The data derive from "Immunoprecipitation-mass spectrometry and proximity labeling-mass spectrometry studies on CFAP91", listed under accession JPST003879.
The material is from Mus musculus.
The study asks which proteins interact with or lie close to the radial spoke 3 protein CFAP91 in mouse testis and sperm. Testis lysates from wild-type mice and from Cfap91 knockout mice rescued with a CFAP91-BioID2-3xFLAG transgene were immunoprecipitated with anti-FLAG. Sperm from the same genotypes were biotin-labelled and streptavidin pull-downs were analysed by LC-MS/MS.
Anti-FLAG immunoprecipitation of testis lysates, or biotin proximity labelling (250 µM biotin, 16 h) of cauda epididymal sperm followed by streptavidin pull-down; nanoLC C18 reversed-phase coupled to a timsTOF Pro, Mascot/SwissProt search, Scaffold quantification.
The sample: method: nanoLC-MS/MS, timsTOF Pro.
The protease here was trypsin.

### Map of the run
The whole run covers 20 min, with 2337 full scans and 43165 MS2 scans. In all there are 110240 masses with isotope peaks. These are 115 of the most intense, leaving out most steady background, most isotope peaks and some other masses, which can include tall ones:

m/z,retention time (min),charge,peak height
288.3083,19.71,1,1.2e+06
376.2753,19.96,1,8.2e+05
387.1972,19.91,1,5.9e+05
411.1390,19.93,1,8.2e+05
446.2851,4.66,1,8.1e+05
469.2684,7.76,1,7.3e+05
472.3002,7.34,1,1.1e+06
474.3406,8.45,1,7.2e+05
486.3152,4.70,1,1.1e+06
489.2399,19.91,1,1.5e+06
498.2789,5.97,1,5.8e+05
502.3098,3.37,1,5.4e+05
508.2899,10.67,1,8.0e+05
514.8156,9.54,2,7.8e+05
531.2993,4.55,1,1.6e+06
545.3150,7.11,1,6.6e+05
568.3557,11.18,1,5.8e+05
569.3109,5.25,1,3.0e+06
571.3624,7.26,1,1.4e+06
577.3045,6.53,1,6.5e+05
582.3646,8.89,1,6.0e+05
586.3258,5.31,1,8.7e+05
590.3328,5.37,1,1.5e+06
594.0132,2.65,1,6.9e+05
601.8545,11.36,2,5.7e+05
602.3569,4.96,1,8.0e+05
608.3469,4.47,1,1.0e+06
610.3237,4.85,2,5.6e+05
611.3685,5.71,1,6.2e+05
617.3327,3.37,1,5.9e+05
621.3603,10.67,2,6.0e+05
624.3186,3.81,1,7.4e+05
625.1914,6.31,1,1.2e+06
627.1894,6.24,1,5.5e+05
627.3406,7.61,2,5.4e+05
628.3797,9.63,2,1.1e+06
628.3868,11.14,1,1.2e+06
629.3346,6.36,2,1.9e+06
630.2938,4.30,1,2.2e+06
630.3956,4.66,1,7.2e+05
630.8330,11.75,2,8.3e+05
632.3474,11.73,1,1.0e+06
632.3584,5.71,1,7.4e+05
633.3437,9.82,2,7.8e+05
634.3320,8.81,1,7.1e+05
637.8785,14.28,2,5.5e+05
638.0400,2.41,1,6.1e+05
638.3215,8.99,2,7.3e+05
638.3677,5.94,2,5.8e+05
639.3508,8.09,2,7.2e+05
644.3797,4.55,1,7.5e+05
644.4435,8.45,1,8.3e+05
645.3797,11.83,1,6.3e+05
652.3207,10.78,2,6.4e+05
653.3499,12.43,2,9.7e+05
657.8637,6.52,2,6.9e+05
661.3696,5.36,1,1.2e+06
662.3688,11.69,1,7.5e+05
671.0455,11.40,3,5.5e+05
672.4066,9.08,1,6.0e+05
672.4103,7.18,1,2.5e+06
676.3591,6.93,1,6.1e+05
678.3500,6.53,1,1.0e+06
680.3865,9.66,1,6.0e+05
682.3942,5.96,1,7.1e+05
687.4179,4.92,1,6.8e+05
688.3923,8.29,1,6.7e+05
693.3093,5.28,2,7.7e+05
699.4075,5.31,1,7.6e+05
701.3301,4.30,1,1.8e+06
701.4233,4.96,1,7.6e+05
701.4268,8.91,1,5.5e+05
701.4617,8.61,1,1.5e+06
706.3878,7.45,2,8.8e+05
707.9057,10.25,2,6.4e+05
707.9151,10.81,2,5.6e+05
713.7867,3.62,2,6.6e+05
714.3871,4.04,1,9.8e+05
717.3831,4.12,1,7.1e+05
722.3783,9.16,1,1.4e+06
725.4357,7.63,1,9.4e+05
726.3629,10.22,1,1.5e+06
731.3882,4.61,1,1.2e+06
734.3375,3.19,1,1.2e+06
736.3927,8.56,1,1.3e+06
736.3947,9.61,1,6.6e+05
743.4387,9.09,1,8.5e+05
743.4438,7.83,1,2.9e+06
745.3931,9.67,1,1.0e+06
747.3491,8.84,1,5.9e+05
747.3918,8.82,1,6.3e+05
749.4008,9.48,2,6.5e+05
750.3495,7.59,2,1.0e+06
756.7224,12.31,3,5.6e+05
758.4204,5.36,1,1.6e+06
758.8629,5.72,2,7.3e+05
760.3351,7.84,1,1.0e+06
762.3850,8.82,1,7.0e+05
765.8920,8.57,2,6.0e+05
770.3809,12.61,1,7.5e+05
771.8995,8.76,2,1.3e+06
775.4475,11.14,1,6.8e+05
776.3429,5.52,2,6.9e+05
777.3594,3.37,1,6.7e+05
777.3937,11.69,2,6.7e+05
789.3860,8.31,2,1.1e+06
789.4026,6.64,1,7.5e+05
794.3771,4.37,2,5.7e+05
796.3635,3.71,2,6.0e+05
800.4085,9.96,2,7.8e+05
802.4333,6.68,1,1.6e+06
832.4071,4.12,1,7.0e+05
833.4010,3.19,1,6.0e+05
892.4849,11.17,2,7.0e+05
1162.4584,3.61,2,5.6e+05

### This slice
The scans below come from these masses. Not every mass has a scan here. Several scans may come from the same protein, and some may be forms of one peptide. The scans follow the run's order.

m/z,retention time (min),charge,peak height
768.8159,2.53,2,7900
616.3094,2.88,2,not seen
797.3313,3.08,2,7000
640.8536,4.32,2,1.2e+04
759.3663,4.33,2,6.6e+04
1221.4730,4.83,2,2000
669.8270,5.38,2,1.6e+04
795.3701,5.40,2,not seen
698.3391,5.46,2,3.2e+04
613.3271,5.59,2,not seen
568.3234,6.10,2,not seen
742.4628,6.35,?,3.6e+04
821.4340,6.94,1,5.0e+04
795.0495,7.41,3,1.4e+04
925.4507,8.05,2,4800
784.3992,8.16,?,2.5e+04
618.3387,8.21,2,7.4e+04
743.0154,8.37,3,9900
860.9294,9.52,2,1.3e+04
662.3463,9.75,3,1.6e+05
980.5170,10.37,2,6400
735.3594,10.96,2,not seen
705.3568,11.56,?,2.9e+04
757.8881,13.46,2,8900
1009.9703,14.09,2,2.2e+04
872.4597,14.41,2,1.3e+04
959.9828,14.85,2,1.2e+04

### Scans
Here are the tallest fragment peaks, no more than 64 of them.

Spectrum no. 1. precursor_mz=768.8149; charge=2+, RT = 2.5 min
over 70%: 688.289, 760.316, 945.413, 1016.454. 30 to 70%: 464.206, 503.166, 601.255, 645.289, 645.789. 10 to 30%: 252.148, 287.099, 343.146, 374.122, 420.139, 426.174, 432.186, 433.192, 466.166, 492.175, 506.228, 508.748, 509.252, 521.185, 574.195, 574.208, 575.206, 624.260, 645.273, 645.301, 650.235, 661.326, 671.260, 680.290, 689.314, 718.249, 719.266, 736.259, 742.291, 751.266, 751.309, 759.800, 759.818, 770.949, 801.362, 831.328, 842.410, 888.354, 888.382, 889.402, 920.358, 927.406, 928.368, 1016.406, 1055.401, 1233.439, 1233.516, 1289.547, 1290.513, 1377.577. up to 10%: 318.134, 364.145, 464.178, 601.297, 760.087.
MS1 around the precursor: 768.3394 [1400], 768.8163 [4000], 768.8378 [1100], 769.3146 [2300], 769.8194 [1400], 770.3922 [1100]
Possible identities: {"C[Carbamidomethyl]SGSEAGSLSHC[Carbamidomethyl]ER": "99%"}
Annotation:
mz,ion
464.206,y8-H2O^2+
574.195,b6-H2O
601.255,y4
645.273,y12^2+
671.260,y5-NH3
680.290,y13-NH3^2+
688.289,y5
718.249,b8-H2O
736.259,b8
759.800,prec-H2O^2+
801.362,y6
831.328,b9-H2O
888.382,y7
927.406,y8-H2O
945.413,y8
1016.454,y9
1055.401,b11-H2O
1233.439,b12
1289.547,y12

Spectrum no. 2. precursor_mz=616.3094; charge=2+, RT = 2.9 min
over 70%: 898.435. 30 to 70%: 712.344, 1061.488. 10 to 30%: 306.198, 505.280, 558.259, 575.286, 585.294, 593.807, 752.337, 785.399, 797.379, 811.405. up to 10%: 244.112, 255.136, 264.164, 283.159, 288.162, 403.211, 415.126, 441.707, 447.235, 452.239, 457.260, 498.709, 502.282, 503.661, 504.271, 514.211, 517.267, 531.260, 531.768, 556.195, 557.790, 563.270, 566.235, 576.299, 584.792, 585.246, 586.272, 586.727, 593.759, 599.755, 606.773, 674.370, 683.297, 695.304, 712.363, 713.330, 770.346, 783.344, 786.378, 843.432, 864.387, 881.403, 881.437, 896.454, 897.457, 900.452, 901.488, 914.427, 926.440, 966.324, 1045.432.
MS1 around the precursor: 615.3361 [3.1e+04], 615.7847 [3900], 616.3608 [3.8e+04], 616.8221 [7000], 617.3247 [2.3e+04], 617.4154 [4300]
Possible identities: {"[Carbamidomethyl]-LYSVHQEGNK": "85%"}
Annotation:
mz,ion
531.260,y9^2+
558.259,y5-NH3
575.286,y5
695.304,y6-NH3
712.344,y6
785.399,b6
811.405,y7
881.403,y8-NH3
898.435,y8
914.427,b7
1061.488,y9

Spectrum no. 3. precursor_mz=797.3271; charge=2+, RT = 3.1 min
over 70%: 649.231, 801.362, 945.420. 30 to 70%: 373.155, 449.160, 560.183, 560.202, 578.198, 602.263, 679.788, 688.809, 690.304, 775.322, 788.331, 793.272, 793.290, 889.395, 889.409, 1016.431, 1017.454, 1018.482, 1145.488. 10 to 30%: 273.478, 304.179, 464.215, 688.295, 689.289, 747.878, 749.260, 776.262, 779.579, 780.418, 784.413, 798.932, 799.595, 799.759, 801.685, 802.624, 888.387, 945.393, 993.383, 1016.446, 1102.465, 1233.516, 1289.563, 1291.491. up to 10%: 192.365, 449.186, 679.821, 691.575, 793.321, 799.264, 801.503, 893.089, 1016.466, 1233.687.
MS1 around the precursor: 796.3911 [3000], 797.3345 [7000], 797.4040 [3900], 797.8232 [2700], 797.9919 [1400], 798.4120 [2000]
Against scan 1, the neutral mass is about 57.02 Da heavier. Shared peaks include that scan's y5, y6, y7, y8, y9 and y12. Shifted by that mass: that scan's b8 to 793.272.
Possible identities: {"[Carbamidomethyl]-C[Carbamidomethyl]SGSEAGSLSHC[Carbamidomethyl]ER": "80%"}
Annotation:
mz,ion
464.215,y8-H2O^2+
560.183,b5-H2O
578.198,b5
649.231,b6
679.788,y13-H2O^2+
688.295,y5
688.809,y13^2+
788.331,prec-H2O^2+
793.272,b8
801.362,y6
888.387,y7
945.420,y8
993.383,b10
1016.466,y9
1145.488,y10
1289.563,y12

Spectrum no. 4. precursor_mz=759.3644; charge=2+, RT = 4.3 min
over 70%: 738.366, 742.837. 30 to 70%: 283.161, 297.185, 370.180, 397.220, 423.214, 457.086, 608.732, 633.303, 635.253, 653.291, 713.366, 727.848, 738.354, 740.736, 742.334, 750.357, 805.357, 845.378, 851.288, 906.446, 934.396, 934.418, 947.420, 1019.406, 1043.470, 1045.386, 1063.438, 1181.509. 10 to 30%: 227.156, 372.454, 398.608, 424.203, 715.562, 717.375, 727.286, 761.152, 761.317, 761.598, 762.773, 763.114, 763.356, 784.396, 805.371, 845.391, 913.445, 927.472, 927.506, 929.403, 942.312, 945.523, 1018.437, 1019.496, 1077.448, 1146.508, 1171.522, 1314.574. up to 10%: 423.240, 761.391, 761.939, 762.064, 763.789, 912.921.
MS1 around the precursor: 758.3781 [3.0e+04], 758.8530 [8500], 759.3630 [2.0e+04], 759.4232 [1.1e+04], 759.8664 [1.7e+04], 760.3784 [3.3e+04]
Possible identities: unknown

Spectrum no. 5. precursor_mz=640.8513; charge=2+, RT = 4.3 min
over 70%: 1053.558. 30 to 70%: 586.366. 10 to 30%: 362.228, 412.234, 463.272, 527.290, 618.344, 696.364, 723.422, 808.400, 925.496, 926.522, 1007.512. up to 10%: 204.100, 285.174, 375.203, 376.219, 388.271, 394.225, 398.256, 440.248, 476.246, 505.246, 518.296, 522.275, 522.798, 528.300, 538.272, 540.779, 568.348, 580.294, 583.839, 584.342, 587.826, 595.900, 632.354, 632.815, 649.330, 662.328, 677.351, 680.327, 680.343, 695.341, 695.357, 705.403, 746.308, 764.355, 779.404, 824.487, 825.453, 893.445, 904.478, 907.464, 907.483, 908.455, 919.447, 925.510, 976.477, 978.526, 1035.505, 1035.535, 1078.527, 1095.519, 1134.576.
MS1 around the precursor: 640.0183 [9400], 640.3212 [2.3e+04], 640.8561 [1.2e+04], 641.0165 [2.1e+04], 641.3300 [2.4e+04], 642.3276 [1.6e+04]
Possible identities: {"[Carbamidomethyl]-GLGATTHPTAAVK": "80%"}
Annotation:
mz,ion
285.174,y6-NH3^2+
440.248,internal PTAAV
527.290,y11^2+
568.348,y6-H2O
583.839,y12^2+
584.342,y12^2+ 13C
586.366,y6
695.341,b7
705.403,y7-H2O
723.422,y7
893.445,b9
907.483,y9-H2O
925.510,y9
978.526,y10-H2O
1035.535,b11
1053.558,y11
1134.576,b12

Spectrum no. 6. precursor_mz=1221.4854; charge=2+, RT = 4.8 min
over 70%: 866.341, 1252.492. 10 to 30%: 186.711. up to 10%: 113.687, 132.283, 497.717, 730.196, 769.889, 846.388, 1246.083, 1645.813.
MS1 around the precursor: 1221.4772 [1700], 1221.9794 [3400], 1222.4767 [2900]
Possible identities: {"SPTPSTTSSPC[Carbamidomethyl]ASEADSGEEEC[Carbamidomethyl]R": "60%"}
Annotation:
mz,ion
846.388,b9
866.341,y7

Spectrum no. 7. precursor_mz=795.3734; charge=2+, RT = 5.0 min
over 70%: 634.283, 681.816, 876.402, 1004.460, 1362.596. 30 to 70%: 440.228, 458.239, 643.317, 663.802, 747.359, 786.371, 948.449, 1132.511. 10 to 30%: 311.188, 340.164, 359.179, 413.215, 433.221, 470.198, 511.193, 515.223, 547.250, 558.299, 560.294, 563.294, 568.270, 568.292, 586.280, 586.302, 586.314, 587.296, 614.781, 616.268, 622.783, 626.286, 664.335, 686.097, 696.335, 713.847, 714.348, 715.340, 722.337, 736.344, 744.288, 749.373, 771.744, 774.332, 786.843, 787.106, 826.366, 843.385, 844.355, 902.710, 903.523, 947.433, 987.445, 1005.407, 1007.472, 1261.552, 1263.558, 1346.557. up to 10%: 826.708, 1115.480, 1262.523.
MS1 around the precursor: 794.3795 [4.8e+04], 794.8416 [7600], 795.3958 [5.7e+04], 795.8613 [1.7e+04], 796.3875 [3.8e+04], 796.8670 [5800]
Possible identities: {"VVGNDTGAYKC[Carbamidomethyl]SYR": "60%"}
Annotation:
mz,ion
568.270,b6-H2O
586.280,b6
626.286,b7-NH3
643.317,b7
696.335,b8-H2O
714.348,b8
786.371,prec-H2O^2+
876.402,y6
947.433,y7
987.445,y8-NH3
1004.460,y8

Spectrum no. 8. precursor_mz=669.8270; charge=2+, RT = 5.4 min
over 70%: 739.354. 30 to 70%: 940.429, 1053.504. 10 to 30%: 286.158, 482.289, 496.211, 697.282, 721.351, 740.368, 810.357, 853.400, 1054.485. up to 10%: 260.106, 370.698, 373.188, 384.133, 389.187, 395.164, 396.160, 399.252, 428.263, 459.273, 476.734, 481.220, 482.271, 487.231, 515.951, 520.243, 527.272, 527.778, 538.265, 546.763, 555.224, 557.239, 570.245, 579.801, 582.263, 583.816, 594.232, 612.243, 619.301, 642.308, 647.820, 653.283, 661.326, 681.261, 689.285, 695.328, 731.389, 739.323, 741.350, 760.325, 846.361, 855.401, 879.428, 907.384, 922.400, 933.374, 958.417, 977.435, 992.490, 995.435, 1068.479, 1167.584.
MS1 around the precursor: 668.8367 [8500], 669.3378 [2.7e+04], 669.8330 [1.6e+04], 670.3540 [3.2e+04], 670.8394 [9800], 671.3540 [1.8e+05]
Possible identities: {"GDILSNPC[Carbamidomethyl]HTPK": "99%"}
Annotation:
mz,ion
482.271,y4
642.308,y5
721.351,y6-H2O
739.354,y6
853.400,y7
940.429,y8
1053.504,y9

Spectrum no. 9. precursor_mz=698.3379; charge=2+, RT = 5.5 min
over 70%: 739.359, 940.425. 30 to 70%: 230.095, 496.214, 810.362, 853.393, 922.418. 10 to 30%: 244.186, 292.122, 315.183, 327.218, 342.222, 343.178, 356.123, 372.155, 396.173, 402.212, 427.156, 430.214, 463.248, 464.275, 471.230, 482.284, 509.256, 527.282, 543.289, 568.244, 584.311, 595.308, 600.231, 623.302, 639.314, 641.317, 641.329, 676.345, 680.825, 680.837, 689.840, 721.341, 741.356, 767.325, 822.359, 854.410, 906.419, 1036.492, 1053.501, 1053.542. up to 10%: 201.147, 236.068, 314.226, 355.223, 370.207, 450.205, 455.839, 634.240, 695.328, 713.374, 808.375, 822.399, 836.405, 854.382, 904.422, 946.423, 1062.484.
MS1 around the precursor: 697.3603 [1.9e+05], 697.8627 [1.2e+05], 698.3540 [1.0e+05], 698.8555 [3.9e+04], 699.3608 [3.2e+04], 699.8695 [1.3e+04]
Possible identities: {"[Carbamidomethyl]-GDILSNPC[Carbamidomethyl]HTPK": "25%", "GD[Carbamidomethyl]ILSNPC[Carbamidomethyl]HTPK": "5%"}
The peaks do not settle the modification site.
Annotation, assuming the first:
mz,ion
568.244,b10-NH3^2+
639.314,b6-H2O
641.317,y11^2+
721.341,y6-H2O
739.359,y6
853.393,y7
922.418,y8-H2O
940.425,y8
1036.492,y9-NH3
1053.501,y9

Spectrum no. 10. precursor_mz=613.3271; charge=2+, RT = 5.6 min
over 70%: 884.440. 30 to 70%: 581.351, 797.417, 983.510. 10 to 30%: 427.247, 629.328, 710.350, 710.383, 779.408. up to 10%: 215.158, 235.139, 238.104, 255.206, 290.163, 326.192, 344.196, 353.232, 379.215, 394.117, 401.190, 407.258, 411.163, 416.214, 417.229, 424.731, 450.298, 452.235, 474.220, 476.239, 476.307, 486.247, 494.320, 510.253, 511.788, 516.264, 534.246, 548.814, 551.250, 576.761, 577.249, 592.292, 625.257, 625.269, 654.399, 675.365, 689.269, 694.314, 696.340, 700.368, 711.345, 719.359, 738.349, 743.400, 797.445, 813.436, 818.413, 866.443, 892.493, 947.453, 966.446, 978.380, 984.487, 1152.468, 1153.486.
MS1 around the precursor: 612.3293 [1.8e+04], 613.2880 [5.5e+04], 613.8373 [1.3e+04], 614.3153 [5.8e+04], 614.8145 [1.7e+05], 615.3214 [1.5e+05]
Possible identities: {"ELVSSESPHLK": "99%"}
Annotation:
mz,ion
516.264,b5
548.814,y10^2+
581.351,y5
710.383,y6
779.408,y7-H2O
797.417,y7
866.443,y8-H2O
884.440,y8
966.446,b9
983.510,y9

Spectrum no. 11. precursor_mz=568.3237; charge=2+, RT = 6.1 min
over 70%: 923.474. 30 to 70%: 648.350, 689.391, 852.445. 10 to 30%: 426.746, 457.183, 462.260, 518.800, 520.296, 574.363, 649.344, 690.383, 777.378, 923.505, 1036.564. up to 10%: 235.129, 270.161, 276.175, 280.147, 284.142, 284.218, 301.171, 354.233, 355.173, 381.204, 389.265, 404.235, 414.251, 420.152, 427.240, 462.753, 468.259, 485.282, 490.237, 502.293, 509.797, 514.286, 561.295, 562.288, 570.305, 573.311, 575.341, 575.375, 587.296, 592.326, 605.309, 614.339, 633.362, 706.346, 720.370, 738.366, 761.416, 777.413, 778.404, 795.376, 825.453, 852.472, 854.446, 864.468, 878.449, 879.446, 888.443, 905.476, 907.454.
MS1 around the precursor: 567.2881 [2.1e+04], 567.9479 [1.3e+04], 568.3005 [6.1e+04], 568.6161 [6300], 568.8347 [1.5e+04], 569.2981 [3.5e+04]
Possible identities: {"VLAYDKLE[Carbamidomethyl]K": "60%", "VLAYDK[Carbamidomethyl]LEK": "10%"}
The peaks do not settle the modification site.
Annotation, assuming the first:
mz,ion
562.288,b5
574.363,y4
689.391,y5
690.383,b6
852.445,y6
905.476,y7-H2O
923.474,y7
1036.564,y8

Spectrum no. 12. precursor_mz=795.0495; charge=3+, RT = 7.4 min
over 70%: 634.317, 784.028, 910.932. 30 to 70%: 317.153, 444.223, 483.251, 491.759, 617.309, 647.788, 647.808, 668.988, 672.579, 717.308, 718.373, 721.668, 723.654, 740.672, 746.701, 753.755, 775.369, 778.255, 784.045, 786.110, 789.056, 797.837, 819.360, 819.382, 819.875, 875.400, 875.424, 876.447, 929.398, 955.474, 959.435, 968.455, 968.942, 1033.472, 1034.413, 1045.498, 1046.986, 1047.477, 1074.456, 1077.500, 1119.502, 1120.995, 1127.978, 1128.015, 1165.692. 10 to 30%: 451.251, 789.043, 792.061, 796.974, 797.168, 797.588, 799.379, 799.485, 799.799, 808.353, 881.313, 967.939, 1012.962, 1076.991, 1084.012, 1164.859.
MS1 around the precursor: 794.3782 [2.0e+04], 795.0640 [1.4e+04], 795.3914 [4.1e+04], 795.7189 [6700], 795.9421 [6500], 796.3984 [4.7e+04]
Possible identities: {"RH[Carbamidomethyl]AEQERDELADEIANSASGK": "10%", "RHAEQERDELAD[Carbamidomethyl]EIANSASGK": "5%", "RHAEQERD[Carbamidomethyl]ELADEIANSASGK": "5%", "[Carbamidomethyl]-RHAEQERDELADEIANSASGK": "5%"}
The peaks do not settle the modification site.
Annotation, assuming the first:
mz,ion
634.317,y7
789.043,prec-H2O^3+
875.400,b14^2+
876.447,y9
910.932,b15^2+
959.435,b16-NH3^2+
967.939,b16^2+
1045.498,y11-NH3
1046.986,b18^2+

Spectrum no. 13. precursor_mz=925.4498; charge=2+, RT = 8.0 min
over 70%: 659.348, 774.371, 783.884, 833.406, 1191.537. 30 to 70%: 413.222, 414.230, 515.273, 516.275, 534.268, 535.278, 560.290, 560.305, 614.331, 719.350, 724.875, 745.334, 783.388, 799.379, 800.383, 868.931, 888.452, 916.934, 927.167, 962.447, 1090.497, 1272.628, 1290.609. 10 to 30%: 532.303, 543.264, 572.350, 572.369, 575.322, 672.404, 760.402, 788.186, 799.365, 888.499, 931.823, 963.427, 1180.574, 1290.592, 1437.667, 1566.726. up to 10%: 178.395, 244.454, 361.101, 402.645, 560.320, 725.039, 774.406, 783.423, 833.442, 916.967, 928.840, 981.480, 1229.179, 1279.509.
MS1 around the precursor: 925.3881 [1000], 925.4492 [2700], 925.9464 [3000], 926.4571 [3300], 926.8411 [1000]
Possible identities: {"[Carbamidomethyl]-GAVQFVTQYQHSSGQR": "60%"}
Annotation:
mz,ion
413.222,b4
534.268,y5
543.264,b5-NH3
560.290,b5
659.348,b6
719.350,y12^2+
760.402,b7
774.371,b14^2+
783.388,y13^2+
783.884,y13^2+ 13C
799.379,y7
888.452,b8
916.934,prec-NH3^2+
962.447,y8
1090.497,y9
1191.537,y10
1272.628,y11-H2O
1290.609,y11
1437.667,y12

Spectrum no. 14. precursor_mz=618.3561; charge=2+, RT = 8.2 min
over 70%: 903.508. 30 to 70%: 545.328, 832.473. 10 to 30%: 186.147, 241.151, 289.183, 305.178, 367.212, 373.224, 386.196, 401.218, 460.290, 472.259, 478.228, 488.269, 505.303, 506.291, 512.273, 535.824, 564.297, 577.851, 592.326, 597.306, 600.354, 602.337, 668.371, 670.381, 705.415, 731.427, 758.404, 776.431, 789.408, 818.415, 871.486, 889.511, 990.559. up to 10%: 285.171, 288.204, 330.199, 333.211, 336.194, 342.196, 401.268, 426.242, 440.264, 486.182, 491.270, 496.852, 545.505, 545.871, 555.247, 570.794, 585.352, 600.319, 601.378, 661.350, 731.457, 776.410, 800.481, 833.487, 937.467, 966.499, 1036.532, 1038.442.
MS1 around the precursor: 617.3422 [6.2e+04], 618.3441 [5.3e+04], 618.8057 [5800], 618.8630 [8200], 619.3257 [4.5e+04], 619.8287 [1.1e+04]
Possible identities: {"[Carbamidomethyl]-FKATISALEAK": "65%", "FK[Carbamidomethyl]ATISALEAK": "5%"}
The peaks do not settle the modification site.
Annotation, assuming the first:
mz,ion
600.354,b5-H2O
731.427,y7
776.431,b7
832.473,y8
889.511,b8
903.508,y9

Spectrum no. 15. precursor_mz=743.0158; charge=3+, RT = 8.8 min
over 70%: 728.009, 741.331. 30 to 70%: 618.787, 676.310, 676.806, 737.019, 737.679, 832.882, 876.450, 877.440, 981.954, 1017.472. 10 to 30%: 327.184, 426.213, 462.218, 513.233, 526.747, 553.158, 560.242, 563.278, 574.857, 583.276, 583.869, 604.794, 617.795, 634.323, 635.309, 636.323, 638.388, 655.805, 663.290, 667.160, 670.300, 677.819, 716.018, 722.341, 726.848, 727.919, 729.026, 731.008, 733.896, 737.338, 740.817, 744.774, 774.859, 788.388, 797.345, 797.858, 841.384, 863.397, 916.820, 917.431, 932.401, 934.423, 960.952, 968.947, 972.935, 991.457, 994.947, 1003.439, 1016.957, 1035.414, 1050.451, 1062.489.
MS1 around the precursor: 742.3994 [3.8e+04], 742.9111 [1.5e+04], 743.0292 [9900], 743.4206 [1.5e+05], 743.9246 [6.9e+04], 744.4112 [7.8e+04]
Possible identities: {"[Carbamidomethyl]-HAEQERDELADEIANSASGK": "20%", "H[Carbamidomethyl]AEQERDELADEIANSASGK": "5%"}
The peaks do not settle the modification site.
Annotation, assuming the first:
mz,ion
563.278,y6
583.276,b9^2+
618.787,b10^2+
634.323,y7
676.310,b11^2+
676.806,b11^2+ 13C
737.019,prec-H2O^3+
737.338,prec-NH3^3+
740.817,b12^2+
788.388,y15^2+
797.345,b13^2+
832.882,b14^2+
876.450,y9
968.947,b17^2+
972.935,y18-NH3^2+
991.457,y10
1003.439,b18-H2O^2+
1016.957,y19^2+
1035.414,b8-NH3
1062.489,y11

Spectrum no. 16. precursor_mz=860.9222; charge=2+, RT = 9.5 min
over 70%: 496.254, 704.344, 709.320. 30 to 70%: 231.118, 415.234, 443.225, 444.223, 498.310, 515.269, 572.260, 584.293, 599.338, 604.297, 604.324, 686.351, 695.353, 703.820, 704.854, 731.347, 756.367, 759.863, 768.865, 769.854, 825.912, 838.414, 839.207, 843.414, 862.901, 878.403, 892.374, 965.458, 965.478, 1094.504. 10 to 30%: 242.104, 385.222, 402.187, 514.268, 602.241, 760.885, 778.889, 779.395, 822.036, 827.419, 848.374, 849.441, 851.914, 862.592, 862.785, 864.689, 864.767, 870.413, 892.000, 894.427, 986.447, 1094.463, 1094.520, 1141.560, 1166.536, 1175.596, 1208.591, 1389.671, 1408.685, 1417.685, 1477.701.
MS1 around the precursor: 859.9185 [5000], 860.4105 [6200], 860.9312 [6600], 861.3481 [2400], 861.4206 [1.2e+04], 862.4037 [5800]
Possible identities: {"ALEEALEAK[Carbamidomethyl]EEFER": "65%", "ALEEALEAKE[Carbamidomethyl]EFER": "5%"}
The peaks do not settle the modification site.
Annotation, assuming the first:
mz,ion
604.297,y9^2+
704.344,y11^2+
709.320,y5
756.367,b7
759.863,y12-H2O^2+
768.865,y12^2+
827.419,b8
851.914,prec-H2O^2+
894.427,y6
965.478,y7
1094.504,y8
1141.560,b10
1389.671,y11-H2O
1417.685,b12

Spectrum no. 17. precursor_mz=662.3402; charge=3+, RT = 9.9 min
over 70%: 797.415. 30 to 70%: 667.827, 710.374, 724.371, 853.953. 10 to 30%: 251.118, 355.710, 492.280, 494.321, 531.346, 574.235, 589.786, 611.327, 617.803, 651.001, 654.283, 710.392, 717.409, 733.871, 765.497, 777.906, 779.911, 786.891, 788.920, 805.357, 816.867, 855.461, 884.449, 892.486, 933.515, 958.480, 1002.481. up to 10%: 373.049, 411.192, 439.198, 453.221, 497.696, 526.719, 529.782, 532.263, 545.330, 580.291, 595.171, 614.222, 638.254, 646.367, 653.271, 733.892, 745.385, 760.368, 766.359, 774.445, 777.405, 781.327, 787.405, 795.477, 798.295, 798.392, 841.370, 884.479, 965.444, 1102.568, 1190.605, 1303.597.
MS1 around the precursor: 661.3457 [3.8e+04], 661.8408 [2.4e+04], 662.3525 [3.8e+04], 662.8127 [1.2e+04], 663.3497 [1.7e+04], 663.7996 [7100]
Compared with scan 10, the neutral mass is about 759.36 Da heavier. Shared peaks include that scan's y6, y7 and y8.
Possible identities: {"DYLPDRELVSSESPHLK": "80%"}
Annotation:
mz,ion
710.392,y6
760.368,b6
797.415,y7
853.953,y15^2+
884.449,y8
1002.481,b8

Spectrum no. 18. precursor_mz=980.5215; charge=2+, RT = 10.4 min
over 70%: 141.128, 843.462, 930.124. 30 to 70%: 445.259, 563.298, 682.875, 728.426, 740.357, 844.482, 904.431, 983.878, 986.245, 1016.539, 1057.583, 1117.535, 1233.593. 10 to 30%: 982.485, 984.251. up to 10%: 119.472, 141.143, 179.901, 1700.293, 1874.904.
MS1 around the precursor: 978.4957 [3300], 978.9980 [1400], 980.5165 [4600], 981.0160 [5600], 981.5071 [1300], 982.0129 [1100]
Possible identities: not identified

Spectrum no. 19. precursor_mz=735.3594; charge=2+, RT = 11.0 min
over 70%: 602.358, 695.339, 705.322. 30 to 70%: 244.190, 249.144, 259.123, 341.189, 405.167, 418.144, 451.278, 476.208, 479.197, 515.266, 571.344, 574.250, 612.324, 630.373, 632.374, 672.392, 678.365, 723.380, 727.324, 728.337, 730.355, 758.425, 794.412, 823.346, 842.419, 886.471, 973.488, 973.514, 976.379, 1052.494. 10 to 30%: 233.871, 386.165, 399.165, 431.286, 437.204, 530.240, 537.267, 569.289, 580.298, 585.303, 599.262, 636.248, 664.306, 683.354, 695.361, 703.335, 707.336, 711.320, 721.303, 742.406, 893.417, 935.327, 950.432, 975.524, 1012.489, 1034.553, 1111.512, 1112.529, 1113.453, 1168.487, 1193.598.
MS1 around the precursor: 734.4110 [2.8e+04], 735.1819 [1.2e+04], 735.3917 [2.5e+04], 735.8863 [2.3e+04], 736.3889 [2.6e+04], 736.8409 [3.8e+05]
Possible identities: {"EFGYSQQC[Carbamidomethyl]LLPK": "90%"}
Annotation:
mz,ion
479.197,b4-H2O
630.373,y5
758.425,y6
886.471,y7
973.514,y8
1113.453,b9
1193.598,y10

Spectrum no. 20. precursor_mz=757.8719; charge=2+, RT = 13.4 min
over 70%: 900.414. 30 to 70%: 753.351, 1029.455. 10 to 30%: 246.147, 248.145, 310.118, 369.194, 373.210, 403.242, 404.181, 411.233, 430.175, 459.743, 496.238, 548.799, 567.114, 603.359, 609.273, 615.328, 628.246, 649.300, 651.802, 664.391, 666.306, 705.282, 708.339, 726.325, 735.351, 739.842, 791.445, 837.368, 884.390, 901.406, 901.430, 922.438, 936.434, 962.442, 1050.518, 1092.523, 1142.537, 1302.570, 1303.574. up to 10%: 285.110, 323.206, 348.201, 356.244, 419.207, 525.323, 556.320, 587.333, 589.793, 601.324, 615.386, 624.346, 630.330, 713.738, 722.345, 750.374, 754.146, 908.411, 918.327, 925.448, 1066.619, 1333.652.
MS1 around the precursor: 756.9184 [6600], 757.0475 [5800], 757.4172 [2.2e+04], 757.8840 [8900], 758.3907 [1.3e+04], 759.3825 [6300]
Possible identities: {"VIC[Carbamidomethyl]LEFSSQEFR": "99%"}
Annotation:
mz,ion
615.328,b5
649.300,y5-NH3
651.802,y10^2+
666.306,y5
708.339,y11^2+
735.351,y6-H2O
753.351,y6
900.414,y7
936.434,b8
1029.455,y8
1142.537,y9
1302.570,y10
1303.574,y10 13C

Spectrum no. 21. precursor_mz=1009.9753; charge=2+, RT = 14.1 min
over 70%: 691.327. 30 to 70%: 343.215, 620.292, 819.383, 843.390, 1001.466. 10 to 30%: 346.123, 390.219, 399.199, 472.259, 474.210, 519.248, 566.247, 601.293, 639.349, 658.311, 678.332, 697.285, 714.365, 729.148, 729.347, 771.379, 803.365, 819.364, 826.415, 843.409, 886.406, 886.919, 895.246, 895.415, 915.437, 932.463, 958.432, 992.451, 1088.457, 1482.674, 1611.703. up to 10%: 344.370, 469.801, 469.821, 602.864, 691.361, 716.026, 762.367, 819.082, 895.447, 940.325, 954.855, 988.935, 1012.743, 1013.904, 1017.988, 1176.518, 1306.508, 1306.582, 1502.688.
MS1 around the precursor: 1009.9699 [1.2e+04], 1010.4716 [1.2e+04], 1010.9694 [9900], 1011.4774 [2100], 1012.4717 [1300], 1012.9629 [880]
Possible identities: {"TQLEELEDELQATED[Carbamidomethyl]AK": "40%", "TQLEELEDELQATE[Carbamidomethyl]DAK": "30%"}
The peaks do not settle the modification site.
Annotation, assuming the first:
mz,ion
519.248,y4
601.293,b5
620.292,y5
691.327,y6
714.365,b6
819.383,y7
843.409,b7
886.406,y15-H2O^2+
886.919,y15-NH3^2+
895.415,y15^2+
915.437,y8-NH3
932.463,y8
958.432,b8
1001.466,prec-NH3^2+
1176.518,y10
1482.674,b13-H2O

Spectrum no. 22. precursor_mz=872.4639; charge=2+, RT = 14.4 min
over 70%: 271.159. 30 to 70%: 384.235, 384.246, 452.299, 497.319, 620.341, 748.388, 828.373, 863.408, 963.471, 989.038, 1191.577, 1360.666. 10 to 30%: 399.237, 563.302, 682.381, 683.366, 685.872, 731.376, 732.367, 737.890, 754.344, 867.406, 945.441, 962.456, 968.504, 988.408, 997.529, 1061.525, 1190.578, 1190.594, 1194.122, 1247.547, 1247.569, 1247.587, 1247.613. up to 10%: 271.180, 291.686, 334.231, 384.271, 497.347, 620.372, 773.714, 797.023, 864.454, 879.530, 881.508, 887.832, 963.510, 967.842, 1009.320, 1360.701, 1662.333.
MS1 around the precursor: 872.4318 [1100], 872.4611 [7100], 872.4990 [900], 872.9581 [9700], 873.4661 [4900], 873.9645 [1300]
Possible identities: no reliable match

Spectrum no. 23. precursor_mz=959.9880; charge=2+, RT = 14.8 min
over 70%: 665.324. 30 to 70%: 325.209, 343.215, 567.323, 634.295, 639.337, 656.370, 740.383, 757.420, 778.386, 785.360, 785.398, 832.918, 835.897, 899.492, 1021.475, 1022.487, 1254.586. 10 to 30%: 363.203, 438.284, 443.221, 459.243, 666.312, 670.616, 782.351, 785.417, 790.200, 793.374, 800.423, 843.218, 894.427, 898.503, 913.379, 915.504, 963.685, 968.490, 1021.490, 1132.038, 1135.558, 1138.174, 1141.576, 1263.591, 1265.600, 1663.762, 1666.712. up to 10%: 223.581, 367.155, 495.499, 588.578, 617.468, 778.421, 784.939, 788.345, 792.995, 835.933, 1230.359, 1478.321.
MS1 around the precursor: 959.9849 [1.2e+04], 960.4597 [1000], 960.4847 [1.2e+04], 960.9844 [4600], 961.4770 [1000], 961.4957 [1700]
Possible identities: none found

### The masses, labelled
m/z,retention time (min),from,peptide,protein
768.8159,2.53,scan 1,C[Carbamidomethyl]SGSEAGSLSHC[Carbamidomethyl]ER,Ssh2
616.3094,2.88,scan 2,[Carbamidomethyl]-LYSVHQEGNK,Cct8
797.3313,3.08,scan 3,[Carbamidomethyl]-C[Carbamidomethyl]SGSEAGSLSHC[Carbamidomethyl]ER (uncertain),"Ssh2, if the peptide is right"
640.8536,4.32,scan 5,[Carbamidomethyl]-GLGATTHPTAAVK (uncertain),"Hk2, if the peptide is right"
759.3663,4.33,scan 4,no label,-
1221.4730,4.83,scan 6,SPTPSTTSSPC[Carbamidomethyl]ASEADSGEEEC[Carbamidomethyl]R (uncertain),"Ssh2, if the peptide is right"
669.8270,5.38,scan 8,GDILSNPC[Carbamidomethyl]HTPK,Ssh2
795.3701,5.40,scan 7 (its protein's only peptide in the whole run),VVGNDTGAYKC[Carbamidomethyl]SYR (uncertain),"Kdr, if the peptide is right (rests on one peptide)"
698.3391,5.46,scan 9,[Carbamidomethyl]-GDILSNPC[Carbamidomethyl]HTPK (only a guess),"Ssh2, if the peptide is right"
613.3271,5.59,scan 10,ELVSSESPHLK,Ssh2
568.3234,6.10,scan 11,VLAYDKLE[Carbamidomethyl]K (uncertain),"Myh10, if the peptide is right"
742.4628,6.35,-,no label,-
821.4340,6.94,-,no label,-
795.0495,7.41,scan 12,RH[Carbamidomethyl]AEQERDELADEIANSASGK (only a guess),"Myh10, if the peptide is right"
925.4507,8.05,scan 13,[Carbamidomethyl]-GAVQFVTQYQHSSGQR (uncertain),"Sec23a, if the peptide is right"
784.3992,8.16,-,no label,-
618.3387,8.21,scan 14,[Carbamidomethyl]-FKATISALEAK (uncertain),"Myh10, if the peptide is right"
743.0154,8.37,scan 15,[Carbamidomethyl]-HAEQERDELADEIANSASGK (only a guess),"Myh10, if the peptide is right"
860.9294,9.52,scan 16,ALEEALEAK[Carbamidomethyl]EEFER (uncertain),"Myh10, if the peptide is right"
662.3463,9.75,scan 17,DYLPDRELVSSESPHLK (uncertain),"Ssh2, if the peptide is right"
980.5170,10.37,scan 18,no label,-
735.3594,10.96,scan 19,EFGYSQQC[Carbamidomethyl]LLPK,Ssh2
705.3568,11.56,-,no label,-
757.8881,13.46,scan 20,VIC[Carbamidomethyl]LEFSSQEFR,Ssh2
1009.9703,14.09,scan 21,TQLEELEDELQATED[Carbamidomethyl]AK (only a guess),"Myh10 (or a close relative), if the peptide is right"
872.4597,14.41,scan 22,no label,-
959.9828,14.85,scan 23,no label,-

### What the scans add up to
- Scans 1, 8, 10, 19 and 20: 5 peptides of Protein phosphatase Slingshot homolog 2 (Ssh2, Q5SW75). These scans cover residues 527-538, 770-781, 937-950, 1277-1287 and 1349-1360 of its 1423 residues. Scans 3, 6, 9 and 17 may belong here too.